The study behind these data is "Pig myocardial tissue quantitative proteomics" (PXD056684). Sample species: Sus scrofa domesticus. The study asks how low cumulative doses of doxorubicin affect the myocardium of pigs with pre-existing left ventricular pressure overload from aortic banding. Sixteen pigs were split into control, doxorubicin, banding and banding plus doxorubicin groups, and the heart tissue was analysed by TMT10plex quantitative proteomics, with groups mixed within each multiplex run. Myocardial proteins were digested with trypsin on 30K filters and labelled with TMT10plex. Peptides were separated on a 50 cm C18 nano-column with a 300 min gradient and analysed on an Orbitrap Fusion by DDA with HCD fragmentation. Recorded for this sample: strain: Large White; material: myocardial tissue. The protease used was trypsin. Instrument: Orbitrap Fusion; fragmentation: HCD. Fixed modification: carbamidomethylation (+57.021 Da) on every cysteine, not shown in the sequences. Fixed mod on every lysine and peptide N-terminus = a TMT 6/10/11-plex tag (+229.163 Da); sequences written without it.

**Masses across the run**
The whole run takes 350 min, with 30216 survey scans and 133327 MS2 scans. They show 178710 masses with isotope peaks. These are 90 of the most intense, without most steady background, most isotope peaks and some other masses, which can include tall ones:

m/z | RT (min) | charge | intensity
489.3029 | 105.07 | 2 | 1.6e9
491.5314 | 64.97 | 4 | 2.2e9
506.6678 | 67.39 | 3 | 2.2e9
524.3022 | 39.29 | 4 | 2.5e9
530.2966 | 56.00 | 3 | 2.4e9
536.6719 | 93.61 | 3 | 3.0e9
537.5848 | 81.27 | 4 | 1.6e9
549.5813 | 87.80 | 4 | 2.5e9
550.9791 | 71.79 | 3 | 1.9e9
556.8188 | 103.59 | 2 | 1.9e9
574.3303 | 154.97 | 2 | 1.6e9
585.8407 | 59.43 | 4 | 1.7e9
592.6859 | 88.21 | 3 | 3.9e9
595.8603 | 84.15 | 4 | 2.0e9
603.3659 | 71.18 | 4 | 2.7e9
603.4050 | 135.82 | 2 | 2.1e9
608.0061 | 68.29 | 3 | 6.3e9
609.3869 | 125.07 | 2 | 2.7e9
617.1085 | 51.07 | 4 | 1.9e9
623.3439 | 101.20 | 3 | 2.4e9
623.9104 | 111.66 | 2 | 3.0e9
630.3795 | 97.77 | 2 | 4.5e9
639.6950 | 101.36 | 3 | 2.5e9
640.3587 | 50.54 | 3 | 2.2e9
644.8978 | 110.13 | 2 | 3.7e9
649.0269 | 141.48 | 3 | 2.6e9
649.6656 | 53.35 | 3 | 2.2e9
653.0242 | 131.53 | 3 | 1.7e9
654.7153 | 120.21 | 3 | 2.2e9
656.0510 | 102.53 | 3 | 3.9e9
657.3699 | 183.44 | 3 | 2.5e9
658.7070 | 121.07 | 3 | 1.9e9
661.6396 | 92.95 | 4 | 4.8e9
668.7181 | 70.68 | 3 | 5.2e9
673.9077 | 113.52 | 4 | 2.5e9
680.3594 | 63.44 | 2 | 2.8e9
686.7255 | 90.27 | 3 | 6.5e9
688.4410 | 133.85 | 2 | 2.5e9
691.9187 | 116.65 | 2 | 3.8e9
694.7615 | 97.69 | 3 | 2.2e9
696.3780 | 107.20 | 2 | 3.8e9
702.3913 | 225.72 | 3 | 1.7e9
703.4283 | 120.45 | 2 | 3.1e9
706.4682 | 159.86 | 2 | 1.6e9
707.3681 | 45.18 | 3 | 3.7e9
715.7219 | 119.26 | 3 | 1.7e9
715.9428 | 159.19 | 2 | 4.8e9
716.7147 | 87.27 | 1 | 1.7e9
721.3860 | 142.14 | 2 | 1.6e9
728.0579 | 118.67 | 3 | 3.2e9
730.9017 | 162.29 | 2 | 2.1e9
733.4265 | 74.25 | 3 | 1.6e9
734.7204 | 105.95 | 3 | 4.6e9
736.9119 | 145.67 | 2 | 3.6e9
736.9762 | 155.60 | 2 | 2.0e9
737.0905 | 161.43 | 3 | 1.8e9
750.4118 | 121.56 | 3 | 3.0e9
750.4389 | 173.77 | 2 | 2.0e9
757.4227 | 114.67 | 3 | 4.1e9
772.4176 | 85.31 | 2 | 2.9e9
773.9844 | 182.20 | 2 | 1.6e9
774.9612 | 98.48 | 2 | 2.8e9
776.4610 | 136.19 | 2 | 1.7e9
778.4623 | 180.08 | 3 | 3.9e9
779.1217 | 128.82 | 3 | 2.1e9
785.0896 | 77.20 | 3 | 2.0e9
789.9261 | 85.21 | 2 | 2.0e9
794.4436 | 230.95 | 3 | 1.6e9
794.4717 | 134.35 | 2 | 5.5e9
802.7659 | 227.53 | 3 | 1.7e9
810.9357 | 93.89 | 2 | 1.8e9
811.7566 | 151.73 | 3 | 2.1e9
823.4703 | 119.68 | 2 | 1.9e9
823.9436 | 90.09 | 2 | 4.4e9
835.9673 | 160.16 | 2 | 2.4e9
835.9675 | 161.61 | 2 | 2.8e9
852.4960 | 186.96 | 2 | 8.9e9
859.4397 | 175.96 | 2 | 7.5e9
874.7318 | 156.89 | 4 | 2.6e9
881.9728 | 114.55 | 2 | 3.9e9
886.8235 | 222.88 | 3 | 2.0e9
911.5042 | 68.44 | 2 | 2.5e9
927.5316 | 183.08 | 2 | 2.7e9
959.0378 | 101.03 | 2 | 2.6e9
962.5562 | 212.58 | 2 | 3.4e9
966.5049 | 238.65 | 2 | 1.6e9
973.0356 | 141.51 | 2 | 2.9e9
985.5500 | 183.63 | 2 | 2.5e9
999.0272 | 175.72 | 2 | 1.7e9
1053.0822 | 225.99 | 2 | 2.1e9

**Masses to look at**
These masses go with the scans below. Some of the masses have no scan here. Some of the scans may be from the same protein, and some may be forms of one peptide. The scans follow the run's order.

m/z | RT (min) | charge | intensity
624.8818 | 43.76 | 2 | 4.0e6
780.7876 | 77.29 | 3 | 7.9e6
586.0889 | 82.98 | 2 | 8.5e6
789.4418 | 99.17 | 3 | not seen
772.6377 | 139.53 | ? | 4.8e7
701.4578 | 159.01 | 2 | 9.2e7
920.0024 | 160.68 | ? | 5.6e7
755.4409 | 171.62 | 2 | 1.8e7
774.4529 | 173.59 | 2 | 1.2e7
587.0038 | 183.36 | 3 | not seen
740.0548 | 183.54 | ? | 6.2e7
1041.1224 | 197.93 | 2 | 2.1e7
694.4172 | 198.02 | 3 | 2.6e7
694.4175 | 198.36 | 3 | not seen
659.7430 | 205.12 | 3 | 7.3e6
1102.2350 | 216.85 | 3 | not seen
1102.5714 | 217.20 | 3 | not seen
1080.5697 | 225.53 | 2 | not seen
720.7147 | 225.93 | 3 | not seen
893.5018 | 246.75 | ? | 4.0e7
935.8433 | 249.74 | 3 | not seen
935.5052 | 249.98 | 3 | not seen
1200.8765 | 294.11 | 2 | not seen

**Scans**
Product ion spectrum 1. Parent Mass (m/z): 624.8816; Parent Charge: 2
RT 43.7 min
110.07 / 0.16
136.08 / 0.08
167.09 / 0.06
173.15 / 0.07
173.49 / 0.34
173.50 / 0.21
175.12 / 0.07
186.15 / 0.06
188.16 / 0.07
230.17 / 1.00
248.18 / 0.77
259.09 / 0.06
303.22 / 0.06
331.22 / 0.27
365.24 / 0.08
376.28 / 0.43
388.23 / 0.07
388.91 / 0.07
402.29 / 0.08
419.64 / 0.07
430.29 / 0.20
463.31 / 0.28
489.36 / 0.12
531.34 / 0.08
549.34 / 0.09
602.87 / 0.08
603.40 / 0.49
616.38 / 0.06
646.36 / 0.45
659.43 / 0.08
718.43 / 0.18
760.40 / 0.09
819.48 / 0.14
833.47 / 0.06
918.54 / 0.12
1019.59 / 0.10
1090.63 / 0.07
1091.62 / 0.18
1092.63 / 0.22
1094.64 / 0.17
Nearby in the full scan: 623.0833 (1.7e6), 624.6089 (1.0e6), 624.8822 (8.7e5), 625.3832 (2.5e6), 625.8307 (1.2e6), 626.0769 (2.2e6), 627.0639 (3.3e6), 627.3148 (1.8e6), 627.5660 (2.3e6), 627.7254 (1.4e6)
Matches: {"TVSENLK": "65%", "none of these": "35%"}
Protein: DNA helicase MCM8 (MCM8, A0A4X1UGC9), if the peptide is right
Labelled peaks: 230.17 [whole tag], 303.22 [a(1)], 331.22 [b(1)], 376.28 [y(1)], 402.29 [a(2)], 430.29 [b(2)], 489.36 [y(2)], 603.40 [y(3)], 646.36 [b(4)], 760.40 [b(5)], 819.48 [y(5)], 918.54 [y(6)]

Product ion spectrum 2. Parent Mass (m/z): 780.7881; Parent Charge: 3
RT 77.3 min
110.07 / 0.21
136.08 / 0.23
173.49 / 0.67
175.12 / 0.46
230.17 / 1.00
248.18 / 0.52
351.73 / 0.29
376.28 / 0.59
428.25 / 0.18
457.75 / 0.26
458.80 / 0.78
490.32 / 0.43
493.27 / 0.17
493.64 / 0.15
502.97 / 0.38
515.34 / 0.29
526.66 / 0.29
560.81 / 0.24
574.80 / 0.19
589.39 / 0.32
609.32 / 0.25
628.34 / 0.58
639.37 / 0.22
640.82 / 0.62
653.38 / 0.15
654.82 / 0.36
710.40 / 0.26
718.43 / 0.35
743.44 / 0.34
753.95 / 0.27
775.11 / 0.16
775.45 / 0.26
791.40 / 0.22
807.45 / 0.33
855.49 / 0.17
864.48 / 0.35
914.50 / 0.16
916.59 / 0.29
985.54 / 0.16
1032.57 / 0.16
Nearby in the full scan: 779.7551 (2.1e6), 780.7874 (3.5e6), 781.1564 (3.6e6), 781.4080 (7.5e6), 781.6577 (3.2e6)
Matches: {"KLTDIINNDHENVK": "90%"}
Protein: Glycerol-3-phosphate dehydrogenase [NAD(+)] (A0A8D1VXZ8)
Labelled peaks: 110.07 [H immonium], 230.17 [whole tag], 376.28 [y(1)], 428.25 [y(5)++], 458.80 [b(4)++], 515.34 [b(5)++], 589.39 [y(3)], 718.43 [y(4)], 743.44 [b(9)++], 775.11 [prec-NH3+++], 775.45 [prec-NH3+++ isotope], 855.49 [y(5)], 916.59 [b(4)]

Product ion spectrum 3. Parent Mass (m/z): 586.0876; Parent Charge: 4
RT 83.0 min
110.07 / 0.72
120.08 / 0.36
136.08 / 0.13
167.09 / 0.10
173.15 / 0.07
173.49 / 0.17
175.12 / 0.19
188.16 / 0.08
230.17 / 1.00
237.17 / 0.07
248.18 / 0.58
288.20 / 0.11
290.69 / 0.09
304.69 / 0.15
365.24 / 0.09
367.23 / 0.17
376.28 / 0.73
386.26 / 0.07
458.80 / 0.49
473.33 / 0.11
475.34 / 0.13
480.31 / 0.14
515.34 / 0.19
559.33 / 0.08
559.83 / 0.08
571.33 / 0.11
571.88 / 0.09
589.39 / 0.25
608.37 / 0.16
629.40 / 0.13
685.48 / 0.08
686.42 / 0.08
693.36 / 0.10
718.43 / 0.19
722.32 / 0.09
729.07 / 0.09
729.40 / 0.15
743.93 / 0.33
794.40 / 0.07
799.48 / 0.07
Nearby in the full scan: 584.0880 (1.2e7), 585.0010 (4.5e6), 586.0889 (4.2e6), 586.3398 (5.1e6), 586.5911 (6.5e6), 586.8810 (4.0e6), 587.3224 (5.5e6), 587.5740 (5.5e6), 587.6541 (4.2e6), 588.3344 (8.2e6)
Against scan 2, this peptide measures about 0.98 Da heavier. The peaks in common include that scan's b(4)++, b(5)++, y(1), y(3) and y(4). Shifted by that mass, divided by the ion's charge: scan 2's b(9)++ to 743.93.
Matches: {"KLTDIIN[Deamidated]NDHENVK": "85%", "KLTDIINN[Deamidated]DHENVK": "10%"}
The doubt is over which residue is modified.
Protein: Glycerol-3-phosphate dehydrogenase [NAD(+)] (A0A8D1VXZ8)
Labelled peaks, assuming the first: 110.07 [H immonium], 230.17 [whole tag], 376.28 [y(1)], 458.80 [b(4)++], 475.34 [y(2)], 515.34 [b(5)++], 571.88 [b(6)++], 589.39 [y(3)], 629.40 [b(7)++], 686.42 [b(8)++], 718.43 [y(4)], 743.93 [b(9)++]

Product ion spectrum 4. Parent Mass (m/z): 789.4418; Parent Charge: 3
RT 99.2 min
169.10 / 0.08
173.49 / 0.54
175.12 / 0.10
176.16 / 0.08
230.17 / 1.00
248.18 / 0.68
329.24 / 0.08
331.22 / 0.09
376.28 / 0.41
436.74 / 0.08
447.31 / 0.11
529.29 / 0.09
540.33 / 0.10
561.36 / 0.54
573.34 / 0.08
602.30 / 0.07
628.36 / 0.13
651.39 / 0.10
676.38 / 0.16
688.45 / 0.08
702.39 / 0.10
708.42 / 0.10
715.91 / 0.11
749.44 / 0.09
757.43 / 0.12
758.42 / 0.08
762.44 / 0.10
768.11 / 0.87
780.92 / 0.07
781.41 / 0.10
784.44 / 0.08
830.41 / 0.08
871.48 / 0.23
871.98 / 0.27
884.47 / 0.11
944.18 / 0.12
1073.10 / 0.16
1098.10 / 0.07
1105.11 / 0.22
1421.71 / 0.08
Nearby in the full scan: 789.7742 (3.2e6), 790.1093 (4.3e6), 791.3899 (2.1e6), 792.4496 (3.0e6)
Matches: {"TIEELEKEM[Oxidation]LN[Deamidated]GQK": "90%"}
Protein: Glycerol-3-phosphate dehydrogenase [NAD(+)] (A0A8D1VXZ8)
Labelled peaks: 230.17 [whole tag], 331.22 [b(1)], 376.28 [y(1)], 561.36 [y(3)], 573.34 [b(3)], 651.39 [b(7)++], 676.38 [y(4)], 702.39 [b(4)], 715.91 [b(8)++], 768.11 [prec-CH4SO+++], 780.92 [b(9)-NH3++], 781.41 [b(9)-NH3++ isotope]

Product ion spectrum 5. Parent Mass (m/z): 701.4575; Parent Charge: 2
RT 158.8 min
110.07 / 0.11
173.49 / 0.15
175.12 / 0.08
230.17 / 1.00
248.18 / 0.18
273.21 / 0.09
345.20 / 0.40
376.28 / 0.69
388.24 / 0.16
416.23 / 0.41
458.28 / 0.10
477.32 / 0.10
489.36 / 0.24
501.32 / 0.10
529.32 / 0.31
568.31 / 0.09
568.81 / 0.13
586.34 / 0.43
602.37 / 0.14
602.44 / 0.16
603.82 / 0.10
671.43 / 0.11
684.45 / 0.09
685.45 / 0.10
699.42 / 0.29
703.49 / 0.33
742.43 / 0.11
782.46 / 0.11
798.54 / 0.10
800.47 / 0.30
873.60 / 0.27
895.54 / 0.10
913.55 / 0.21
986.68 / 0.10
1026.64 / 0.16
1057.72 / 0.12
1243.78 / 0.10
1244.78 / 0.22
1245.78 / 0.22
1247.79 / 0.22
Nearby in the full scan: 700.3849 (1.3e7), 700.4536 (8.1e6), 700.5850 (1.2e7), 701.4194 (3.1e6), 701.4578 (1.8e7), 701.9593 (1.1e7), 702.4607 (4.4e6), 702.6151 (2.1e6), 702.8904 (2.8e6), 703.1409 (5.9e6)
Matches: {"DALGITLIK": "99%"}
Protein: Glycerol-3-phosphate dehydrogenase [NAD(+)] (A0A8D1VXZ8)
Labelled peaks: 230.17 [whole tag], 345.20 [b(1)], 376.28 [y(1)], 388.24 [a(2)], 416.23 [b(2)], 489.36 [y(2)], 501.32 [a(3)], 529.32 [b(3)], 586.34 [b(4)], 602.44 [y(3)], 671.43 [a(5)], 699.42 [b(5)], 703.49 [y(4)], 782.46 [b(6)-H2O], 800.47 [b(6)], 873.60 [y(6)], 895.54 [b(7)-H2O], 913.55 [b(7)], 986.68 [y(7)], 1026.64 [b(8)], 1057.72 [y(8)]

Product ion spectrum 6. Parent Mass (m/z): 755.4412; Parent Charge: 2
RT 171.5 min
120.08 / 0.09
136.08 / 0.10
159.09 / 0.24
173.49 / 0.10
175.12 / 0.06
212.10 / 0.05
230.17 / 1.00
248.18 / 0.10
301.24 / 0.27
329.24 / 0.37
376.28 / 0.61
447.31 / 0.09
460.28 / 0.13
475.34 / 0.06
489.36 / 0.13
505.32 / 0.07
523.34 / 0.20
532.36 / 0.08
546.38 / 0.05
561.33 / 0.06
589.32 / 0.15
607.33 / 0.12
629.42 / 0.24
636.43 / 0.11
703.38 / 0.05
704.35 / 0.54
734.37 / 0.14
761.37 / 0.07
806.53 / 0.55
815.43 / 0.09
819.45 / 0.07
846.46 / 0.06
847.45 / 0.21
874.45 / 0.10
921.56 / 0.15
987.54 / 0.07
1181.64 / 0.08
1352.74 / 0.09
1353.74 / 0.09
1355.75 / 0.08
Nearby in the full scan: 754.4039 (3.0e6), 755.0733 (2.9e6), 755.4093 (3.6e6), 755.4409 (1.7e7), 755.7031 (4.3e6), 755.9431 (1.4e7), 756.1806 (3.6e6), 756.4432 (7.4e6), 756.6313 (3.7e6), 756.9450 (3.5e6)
Matches: {"VMEN[Deamidated]GLLFK": "99%"}
Protein: Glycerol-3-phosphate dehydrogenase [NAD(+)] (A0A8D1VXZ8)
Labelled peaks: 120.08 [F immonium], 230.17 [whole tag], 301.24 [a(1)], 329.24 [b(1)], 376.28 [y(1)], 460.28 [b(2)], 523.34 [y(2)], 561.33 [a(3)], 589.32 [b(3)], 636.43 [y(3)], 704.35 [b(4)], 761.37 [b(5)], 806.53 [y(5)], 846.46 [a(6)], 874.45 [b(6)], 921.56 [y(6)], 987.54 [b(7)], 1181.64 [y(8)]

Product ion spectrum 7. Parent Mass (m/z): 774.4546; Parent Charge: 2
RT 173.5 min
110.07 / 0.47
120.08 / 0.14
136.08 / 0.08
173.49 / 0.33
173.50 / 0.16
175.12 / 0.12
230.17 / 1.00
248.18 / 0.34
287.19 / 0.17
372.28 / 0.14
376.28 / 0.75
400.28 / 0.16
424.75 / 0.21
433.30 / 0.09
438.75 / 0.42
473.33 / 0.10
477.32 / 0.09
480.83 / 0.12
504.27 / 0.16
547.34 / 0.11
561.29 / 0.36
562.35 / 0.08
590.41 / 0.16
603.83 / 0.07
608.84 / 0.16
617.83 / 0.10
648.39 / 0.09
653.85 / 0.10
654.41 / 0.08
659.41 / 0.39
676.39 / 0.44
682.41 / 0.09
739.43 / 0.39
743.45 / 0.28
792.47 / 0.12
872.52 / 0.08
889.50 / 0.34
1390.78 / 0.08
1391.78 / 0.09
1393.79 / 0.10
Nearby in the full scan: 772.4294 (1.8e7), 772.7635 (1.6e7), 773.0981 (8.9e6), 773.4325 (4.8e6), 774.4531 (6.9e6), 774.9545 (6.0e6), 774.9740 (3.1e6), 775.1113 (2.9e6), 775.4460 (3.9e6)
Matches: {"GLFEVNPWK": "99%"}
Protein: Adipocyte plasma membrane-associated protein (APMAP, A0A287A6K7)
Labelled peaks: 120.08 [F immonium], 230.17 [whole tag], 287.19 [b(1)], 372.28 [a(2)], 376.28 [y(1)], 400.28 [b(2)], 547.34 [b(3)], 562.35 [y(2)], 648.39 [a(4)], 659.41 [y(3)], 676.39 [b(4)], 872.52 [y(5)], 889.50 [b(6)]

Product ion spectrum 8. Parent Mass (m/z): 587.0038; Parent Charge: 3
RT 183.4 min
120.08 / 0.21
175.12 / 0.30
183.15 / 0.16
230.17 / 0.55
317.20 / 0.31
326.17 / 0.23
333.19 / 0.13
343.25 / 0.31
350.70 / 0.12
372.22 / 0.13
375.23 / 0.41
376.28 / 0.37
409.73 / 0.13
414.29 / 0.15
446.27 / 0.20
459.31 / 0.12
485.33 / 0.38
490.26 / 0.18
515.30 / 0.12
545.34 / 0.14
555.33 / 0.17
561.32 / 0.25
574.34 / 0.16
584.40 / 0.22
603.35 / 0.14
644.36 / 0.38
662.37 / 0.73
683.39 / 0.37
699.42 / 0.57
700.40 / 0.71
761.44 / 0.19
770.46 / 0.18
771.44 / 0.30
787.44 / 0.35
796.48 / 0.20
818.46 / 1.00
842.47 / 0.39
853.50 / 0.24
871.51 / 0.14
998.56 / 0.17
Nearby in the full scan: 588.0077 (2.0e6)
Matches: {"SPFTVGVAAPLDLSR": "99%"}
Protein: Filamin-B isoform 2 (A0A480YXA1)
Labelled peaks: 120.08 [F immonium], 175.12 [y(1)], 230.17 [whole tag], 317.20 [b(1)], 326.17 [internal-PLD], 350.70 [y(6)++], 375.23 [y(3)], 490.26 [y(4)], 561.32 [b(3)], 603.35 [y(5)], 644.36 [b(4)-H2O], 662.37 [b(4)], 700.40 [y(6)], 761.44 [b(5)], 771.44 [y(7)], 818.46 [b(6)], 842.47 [y(8)], 998.56 [y(10)]
Likely interfering peptide: LAAVDATVNQVLASR/3 at m/z 586.34, with 333.19 [y(3)], 414.29 [b(2)], 446.27 [y(4)], 485.33 [b(3)], 545.34 [y(5)], 584.40 [b(4)], 699.42 [b(5)], 770.46 [b(6)], 787.44 [y(7)], 871.51 [b(7)]

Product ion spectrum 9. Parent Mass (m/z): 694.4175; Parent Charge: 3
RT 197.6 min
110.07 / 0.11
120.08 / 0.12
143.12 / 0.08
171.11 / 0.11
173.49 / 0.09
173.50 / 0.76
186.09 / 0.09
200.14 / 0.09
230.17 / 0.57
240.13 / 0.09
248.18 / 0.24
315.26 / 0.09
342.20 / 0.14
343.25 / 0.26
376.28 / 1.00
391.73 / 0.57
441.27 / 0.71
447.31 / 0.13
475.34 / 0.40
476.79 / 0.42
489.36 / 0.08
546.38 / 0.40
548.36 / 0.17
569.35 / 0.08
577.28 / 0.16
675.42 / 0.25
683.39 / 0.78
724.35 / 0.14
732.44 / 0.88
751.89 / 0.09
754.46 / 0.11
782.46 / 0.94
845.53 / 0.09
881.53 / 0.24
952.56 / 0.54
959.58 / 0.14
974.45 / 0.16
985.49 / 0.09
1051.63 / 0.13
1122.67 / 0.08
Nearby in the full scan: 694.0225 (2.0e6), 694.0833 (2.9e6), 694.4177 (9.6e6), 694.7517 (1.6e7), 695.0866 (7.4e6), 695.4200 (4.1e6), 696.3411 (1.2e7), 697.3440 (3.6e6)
Matches: {"LPENVVAVANLGEAVK": "99%"}
Protein: Glycerol-3-phosphate dehydrogenase [NAD(+)] (A0A8D1VXZ8)
Labelled peaks: 143.12 [internal-VA-CO], 171.11 [internal-VA], 186.09 [internal-AN], 230.17 [whole tag], 315.26 [a(1)], 343.25 [b(1)], 376.28 [y(1)], 475.34 [y(2)], 546.38 [y(3)], 569.35 [b(3)], 675.42 [y(4)], 683.39 [b(4)], 732.44 [y(5)], 754.46 [a(5)], 782.46 [b(5)], 845.53 [y(6)], 881.53 [b(6)], 952.56 [b(7)], 959.58 [y(7)], 1051.63 [b(8)], 1122.67 [b(9)]

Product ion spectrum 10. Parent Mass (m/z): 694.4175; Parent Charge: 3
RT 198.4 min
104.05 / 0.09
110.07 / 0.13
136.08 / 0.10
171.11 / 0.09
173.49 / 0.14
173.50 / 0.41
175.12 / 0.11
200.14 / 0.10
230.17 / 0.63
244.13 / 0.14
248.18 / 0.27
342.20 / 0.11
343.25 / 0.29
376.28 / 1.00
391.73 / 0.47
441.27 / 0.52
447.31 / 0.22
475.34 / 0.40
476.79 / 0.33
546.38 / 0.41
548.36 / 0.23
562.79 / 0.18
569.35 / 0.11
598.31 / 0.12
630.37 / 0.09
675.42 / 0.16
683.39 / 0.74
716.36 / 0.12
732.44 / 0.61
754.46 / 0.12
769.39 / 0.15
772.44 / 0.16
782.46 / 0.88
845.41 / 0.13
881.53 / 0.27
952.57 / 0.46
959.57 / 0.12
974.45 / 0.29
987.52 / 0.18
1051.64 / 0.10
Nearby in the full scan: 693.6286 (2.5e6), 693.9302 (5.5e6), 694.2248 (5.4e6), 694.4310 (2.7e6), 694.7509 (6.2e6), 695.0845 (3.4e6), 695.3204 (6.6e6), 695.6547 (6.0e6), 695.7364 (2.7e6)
The same precursor as scan 9. Recurring here: scan 9's b(7), b(8), y(1), y(2), y(3), y(4), y(5) and y(7).
Matches: {"LPENVVAVANLGEAVK": "99%"}
Protein: Glycerol-3-phosphate dehydrogenase [NAD(+)] (A0A8D1VXZ8)
Labelled peaks: 171.11 [internal-VA], 230.17 [whole tag], 343.25 [b(1)], 376.28 [y(1)], 475.34 [y(2)], 546.38 [y(3)], 569.35 [b(3)], 675.42 [y(4)], 683.39 [b(4)], 732.44 [y(5)], 754.46 [a(5)], 782.46 [b(5)], 881.53 [b(6)], 952.57 [b(7)], 959.57 [y(7)], 1051.64 [b(8)]

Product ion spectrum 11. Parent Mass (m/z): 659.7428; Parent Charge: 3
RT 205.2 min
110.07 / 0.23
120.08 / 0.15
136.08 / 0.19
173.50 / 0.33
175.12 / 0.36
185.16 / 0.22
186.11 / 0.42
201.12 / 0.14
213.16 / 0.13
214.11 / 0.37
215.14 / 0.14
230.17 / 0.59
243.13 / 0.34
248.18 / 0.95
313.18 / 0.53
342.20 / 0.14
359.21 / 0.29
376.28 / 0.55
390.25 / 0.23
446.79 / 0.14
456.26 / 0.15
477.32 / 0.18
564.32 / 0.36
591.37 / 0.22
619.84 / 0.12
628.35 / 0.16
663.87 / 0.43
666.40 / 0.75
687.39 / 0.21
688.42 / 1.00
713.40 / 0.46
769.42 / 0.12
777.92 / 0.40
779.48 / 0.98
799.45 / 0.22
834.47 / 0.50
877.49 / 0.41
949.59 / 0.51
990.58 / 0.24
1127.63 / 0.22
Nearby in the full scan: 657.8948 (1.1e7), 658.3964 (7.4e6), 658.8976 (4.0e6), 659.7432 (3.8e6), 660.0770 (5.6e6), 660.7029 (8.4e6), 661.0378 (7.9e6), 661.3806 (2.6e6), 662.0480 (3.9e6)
Matches: {"EPPLLLGVLQPNTK": "99%"}
Protein: Adipocyte plasma membrane-associated protein (APMAP, A0A287A6K7)
Labelled peaks: 230.17 [whole tag], 359.21 [b(1)], 376.28 [y(1)], 456.26 [b(2)], 477.32 [y(2)], 591.37 [y(3)], 666.40 [b(4)], 688.42 [y(4)], 779.48 [b(5)], 799.45 [y(5)-NH3], 949.59 [b(7)]

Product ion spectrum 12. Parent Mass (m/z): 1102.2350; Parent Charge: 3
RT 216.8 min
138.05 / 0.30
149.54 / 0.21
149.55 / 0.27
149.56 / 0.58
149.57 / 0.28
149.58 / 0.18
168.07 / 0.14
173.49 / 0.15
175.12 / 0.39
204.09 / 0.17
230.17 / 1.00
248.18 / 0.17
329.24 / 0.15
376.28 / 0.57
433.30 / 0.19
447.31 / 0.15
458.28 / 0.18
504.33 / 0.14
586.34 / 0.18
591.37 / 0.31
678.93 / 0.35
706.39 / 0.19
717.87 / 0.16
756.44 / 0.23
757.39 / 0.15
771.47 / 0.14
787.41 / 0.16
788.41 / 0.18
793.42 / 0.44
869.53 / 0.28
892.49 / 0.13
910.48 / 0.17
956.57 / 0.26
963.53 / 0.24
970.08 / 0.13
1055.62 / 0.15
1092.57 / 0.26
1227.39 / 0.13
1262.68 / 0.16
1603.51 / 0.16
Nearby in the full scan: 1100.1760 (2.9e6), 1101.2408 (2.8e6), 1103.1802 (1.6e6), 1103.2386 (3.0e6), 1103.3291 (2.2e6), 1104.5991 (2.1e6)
Matches: {"VGEAGLLSVDCSEAGPGTLGLEAVSDSGAK": "98%"}
Protein: Filamin-B isoform 2 (A0A480YXA1)
Labelled peaks: 230.17 [whole tag], 329.24 [b(1)], 376.28 [y(1)], 447.31 [y(2)], 504.33 [y(3)], 586.34 [b(4)], 591.37 [y(4)], 706.39 [y(5)], 756.44 [b(6)], 793.42 [y(6)], 869.53 [b(7)], 892.49 [y(7)], 956.57 [b(8)], 963.53 [y(8)], 1055.62 [b(9)], 1092.57 [y(9)], 1262.68 [y(11)]

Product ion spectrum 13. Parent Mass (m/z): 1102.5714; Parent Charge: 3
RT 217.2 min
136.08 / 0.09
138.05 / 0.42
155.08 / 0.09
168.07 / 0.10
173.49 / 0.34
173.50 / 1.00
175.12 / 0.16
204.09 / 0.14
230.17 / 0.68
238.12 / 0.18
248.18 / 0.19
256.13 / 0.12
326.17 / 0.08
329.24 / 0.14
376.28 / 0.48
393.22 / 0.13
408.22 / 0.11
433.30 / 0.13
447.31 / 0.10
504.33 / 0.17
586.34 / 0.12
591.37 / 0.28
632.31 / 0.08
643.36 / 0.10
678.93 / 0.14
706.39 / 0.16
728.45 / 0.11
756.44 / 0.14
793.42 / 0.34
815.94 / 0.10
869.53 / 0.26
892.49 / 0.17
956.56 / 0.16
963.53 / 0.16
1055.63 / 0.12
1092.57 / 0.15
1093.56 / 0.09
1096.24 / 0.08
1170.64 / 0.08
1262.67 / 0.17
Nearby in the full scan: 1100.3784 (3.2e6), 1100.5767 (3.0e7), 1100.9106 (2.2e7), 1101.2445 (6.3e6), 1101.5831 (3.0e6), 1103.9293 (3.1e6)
Matches: {"VGEAGLLSVDCSEAGPGTLGLEAVSDSGAK with an M+1 precursor": "99%"}
Protein: Filamin-B isoform 2 (A0A480YXA1)
Labelled peaks: 155.08 [internal-GP], 230.17 [whole tag], 238.12 [internal-PGT-H2O], 256.13 [internal-PGT], 329.24 [b(1)], 376.28 [y(1)], 447.31 [y(2)], 504.33 [y(3)], 586.34 [b(4)], 591.37 [y(4)], 643.36 [b(5)], 706.39 [y(5)], 728.45 [a(6)], 756.44 [b(6)], 793.42 [y(6)], 815.94 [y(15)++], 869.53 [b(7)], 892.49 [y(7)], 956.56 [b(8)], 963.53 [y(8)], 1055.63 [b(9)], 1092.57 [y(9)], 1096.24 [prec-H2O+++], 1262.67 [y(11)]

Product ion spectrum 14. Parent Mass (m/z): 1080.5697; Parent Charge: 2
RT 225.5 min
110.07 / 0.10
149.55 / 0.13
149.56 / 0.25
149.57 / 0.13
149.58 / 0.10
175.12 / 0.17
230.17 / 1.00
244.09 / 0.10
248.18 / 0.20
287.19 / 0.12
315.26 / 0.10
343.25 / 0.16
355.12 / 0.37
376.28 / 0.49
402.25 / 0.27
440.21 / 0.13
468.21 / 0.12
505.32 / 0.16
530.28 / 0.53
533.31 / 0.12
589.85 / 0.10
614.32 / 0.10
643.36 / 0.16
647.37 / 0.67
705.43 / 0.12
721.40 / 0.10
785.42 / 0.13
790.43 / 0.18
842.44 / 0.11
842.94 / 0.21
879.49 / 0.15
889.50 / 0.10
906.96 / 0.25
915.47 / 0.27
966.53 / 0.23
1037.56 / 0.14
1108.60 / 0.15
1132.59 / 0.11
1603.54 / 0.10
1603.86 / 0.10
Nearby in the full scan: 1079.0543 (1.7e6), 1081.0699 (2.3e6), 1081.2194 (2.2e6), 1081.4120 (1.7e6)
Matches: {"GGADLFVENLPGFPDNIR": "99%"}
Protein: Adipocyte plasma membrane-associated protein (APMAP, A0A287A6K7)
Labelled peaks: 175.12 [y(1)], 230.17 [whole tag], 244.09 [internal-GAD], 287.19 [b(1)], 402.25 [y(3)], 440.21 [internal-PDNI], 530.28 [b(4)], 614.32 [y(5)], 643.36 [b(5)], 790.43 [b(6)], 889.50 [b(7)], 915.47 [y(8)], 1132.59 [b(9)]

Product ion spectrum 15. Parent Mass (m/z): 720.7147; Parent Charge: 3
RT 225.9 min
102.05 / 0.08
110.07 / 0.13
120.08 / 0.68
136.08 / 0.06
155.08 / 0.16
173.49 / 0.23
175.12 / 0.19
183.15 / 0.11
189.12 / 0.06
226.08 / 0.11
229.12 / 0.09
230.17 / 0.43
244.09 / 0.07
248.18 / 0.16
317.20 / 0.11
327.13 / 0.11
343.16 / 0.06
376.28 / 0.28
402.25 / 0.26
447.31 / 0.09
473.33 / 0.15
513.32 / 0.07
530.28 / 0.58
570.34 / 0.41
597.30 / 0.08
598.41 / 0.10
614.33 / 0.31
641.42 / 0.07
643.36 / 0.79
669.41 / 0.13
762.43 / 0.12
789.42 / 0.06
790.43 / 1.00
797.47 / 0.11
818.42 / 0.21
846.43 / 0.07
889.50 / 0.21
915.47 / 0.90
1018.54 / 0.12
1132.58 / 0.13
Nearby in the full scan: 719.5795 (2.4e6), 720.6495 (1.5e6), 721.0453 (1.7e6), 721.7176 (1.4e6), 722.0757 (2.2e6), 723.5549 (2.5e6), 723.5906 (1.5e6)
Same neutral mass as scan 14, in a different charge state and at about the same time. Recurring here: scan 14's b(5), b(6), b(7), b(9), y(1), y(3), y(5) and y(8).
Matches: {"GGADLFVENLPGFPDNIR": "99%"}
Protein: Adipocyte plasma membrane-associated protein (APMAP, A0A287A6K7)
Labelled peaks: 102.05 [E immonium], 120.08 [F immonium], 155.08 [internal-PG], 175.12 [y(1)], 226.08 [internal-EN-H2O], 229.12 [internal-DL], 230.17 [whole tag], 244.09 [internal-EN], 327.13 [internal-PDN], 343.16 [internal-VEN], 402.25 [y(3)], 530.28 [b(4)], 597.30 [y(5)-NH3], 614.33 [y(5)], 643.36 [b(5)], 762.43 [a(6)], 790.43 [b(6)], 818.42 [y(7)], 889.50 [b(7)], 915.47 [y(8)], 1018.54 [b(8)], 1132.58 [b(9)]

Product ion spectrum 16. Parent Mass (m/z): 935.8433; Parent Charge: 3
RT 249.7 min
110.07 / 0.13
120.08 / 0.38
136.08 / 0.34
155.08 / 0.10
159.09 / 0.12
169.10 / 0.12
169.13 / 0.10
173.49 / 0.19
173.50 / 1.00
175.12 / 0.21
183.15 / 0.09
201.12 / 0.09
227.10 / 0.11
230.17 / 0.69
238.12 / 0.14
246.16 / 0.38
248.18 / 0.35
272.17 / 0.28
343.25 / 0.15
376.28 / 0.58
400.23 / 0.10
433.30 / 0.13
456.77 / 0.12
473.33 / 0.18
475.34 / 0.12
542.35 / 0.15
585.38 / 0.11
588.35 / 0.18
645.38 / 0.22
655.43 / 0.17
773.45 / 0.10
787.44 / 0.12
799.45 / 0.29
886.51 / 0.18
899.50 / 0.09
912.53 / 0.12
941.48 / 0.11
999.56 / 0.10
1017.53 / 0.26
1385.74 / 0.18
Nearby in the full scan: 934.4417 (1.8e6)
Matches: {"VTASGPGLSTYGVPASLPVEFAIDAR with an M+1 precursor": "90%"}
Protein: Filamin-B isoform 2 (A0A480YXA1)
Labelled peaks: 120.08 [F immonium], 136.08 [Y immonium], 175.12 [y(1)], 230.17 [whole tag], 246.16 [y(2)], 473.33 [a(3)], 588.35 [b(4)], 645.38 [b(5)], 799.45 [b(7)], 912.53 [b(8)], 999.56 [b(9)], 1017.53 [y(9)], 1385.74 [y(13)]

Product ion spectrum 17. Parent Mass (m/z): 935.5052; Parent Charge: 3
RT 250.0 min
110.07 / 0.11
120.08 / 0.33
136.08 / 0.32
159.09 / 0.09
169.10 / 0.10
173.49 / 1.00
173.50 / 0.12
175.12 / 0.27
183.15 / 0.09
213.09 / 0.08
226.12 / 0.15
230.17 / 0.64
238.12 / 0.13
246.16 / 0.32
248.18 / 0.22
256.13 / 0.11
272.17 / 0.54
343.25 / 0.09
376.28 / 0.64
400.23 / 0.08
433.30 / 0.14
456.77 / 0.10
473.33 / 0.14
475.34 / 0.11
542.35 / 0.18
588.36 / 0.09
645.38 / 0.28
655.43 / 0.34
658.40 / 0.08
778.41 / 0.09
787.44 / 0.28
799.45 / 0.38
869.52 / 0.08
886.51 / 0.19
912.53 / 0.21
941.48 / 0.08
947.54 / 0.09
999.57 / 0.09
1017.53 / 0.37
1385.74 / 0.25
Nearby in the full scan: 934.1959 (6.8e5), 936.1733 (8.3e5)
Matches: {"VTASGPGLSTYGVPASLPVEFAIDAR": "90%"}
Protein: Filamin-B isoform 2 (A0A480YXA1)
Labelled peaks: 120.08 [F immonium], 136.08 [Y immonium], 175.12 [y(1)], 230.17 [whole tag], 238.12 [internal-PAS-H2O], 246.16 [y(2)], 256.13 [internal-PAS], 473.33 [a(3)], 588.36 [b(4)], 645.38 [b(5)], 799.45 [b(7)], 912.53 [b(8)], 999.57 [b(9)], 1017.53 [y(9)], 1385.74 [y(13)]

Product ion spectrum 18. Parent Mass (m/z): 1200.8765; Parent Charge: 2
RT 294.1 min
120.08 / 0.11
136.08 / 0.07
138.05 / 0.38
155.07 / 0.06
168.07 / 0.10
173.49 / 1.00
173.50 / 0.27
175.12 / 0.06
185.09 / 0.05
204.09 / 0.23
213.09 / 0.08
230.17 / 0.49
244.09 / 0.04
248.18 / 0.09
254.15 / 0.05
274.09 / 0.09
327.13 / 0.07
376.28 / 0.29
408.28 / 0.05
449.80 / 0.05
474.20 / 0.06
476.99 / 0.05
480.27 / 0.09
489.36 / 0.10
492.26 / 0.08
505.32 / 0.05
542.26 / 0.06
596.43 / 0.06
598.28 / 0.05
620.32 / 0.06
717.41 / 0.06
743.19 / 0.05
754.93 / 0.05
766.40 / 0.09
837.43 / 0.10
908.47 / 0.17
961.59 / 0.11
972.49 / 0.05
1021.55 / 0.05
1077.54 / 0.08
Matches: none found

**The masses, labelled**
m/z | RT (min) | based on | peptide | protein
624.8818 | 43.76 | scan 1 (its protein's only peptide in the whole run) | TVSENLK (uncertain) | MCM8, if the peptide is right (rests on one peptide)
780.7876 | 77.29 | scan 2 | KLTDIINNDHENVK | Glycerol-3-phosphate dehydrogenase [NAD(+)] (A0A8D1VXZ8)
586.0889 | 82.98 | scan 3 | KLTDIIN[Deamidated]NDHENVK (site uncertain) | Glycerol-3-phosphate dehydrogenase [NAD(+)] (A0A8D1VXZ8)
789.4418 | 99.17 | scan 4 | TIEELEKEM[Oxidation]LN[Deamidated]GQK | Glycerol-3-phosphate dehydrogenase [NAD(+)] (A0A8D1VXZ8)
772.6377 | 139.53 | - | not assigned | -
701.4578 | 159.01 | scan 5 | DALGITLIK | Glycerol-3-phosphate dehydrogenase [NAD(+)] (A0A8D1VXZ8)
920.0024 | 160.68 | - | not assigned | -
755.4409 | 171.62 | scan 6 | VMEN[Deamidated]GLLFK | Glycerol-3-phosphate dehydrogenase [NAD(+)] (A0A8D1VXZ8)
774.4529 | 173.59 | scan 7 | GLFEVNPWK | APMAP
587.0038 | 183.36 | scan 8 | SPFTVGVAAPLDLSR | Filamin-B isoform 2 (A0A480YXA1)
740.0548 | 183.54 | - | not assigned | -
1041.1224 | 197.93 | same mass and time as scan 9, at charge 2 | LPENVVAVANLGEAVK | Glycerol-3-phosphate dehydrogenase [NAD(+)] (A0A8D1VXZ8)
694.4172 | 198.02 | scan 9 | LPENVVAVANLGEAVK | Glycerol-3-phosphate dehydrogenase [NAD(+)] (A0A8D1VXZ8)
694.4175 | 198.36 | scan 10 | LPENVVAVANLGEAVK | Glycerol-3-phosphate dehydrogenase [NAD(+)] (A0A8D1VXZ8)
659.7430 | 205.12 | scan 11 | EPPLLLGVLQPNTK | APMAP
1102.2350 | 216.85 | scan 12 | VGEAGLLSVDCSEAGPGTLGLEAVSDSGAK | Filamin-B isoform 2 (A0A480YXA1)
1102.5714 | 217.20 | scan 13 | VGEAGLLSVDCSEAGPGTLGLEAVSDSGAK with an M+1 precursor | Filamin-B isoform 2 (A0A480YXA1)
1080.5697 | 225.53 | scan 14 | GGADLFVENLPGFPDNIR | APMAP
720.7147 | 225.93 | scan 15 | GGADLFVENLPGFPDNIR | APMAP
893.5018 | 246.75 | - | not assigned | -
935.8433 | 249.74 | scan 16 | VTASGPGLSTYGVPASLPVEFAIDAR with an M+1 precursor | Filamin-B isoform 2 (A0A480YXA1)
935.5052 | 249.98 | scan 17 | VTASGPGLSTYGVPASLPVEFAIDAR | Filamin-B isoform 2 (A0A480YXA1)
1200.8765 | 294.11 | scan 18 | not assigned | -

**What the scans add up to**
- Scans 2, 3, 4, 5, 6, 9 and 10: 5 peptides of Glycerol-3-phosphate dehydrogenase [NAD(+)] (A0A8D1VXZ8). These scans cover residues 51-64, 71-86, 114-122, 172-180 and 297-310 of its 363 residues.
- Scans 7, 11, 14 and 15: 3 peptides of Adipocyte plasma membrane-associated protein (APMAP, A0A287A6K7). These scans cover residues 280-293, 377-385 and 498-515 of its 622 residues.
- Scans 8, 12, 13, 16 and 17: 3 peptides of Filamin-B isoform 2 (A0A480YXA1). These scans cover residues 962-976, 1196-1225 and 1568-1593 of its 2650 residues.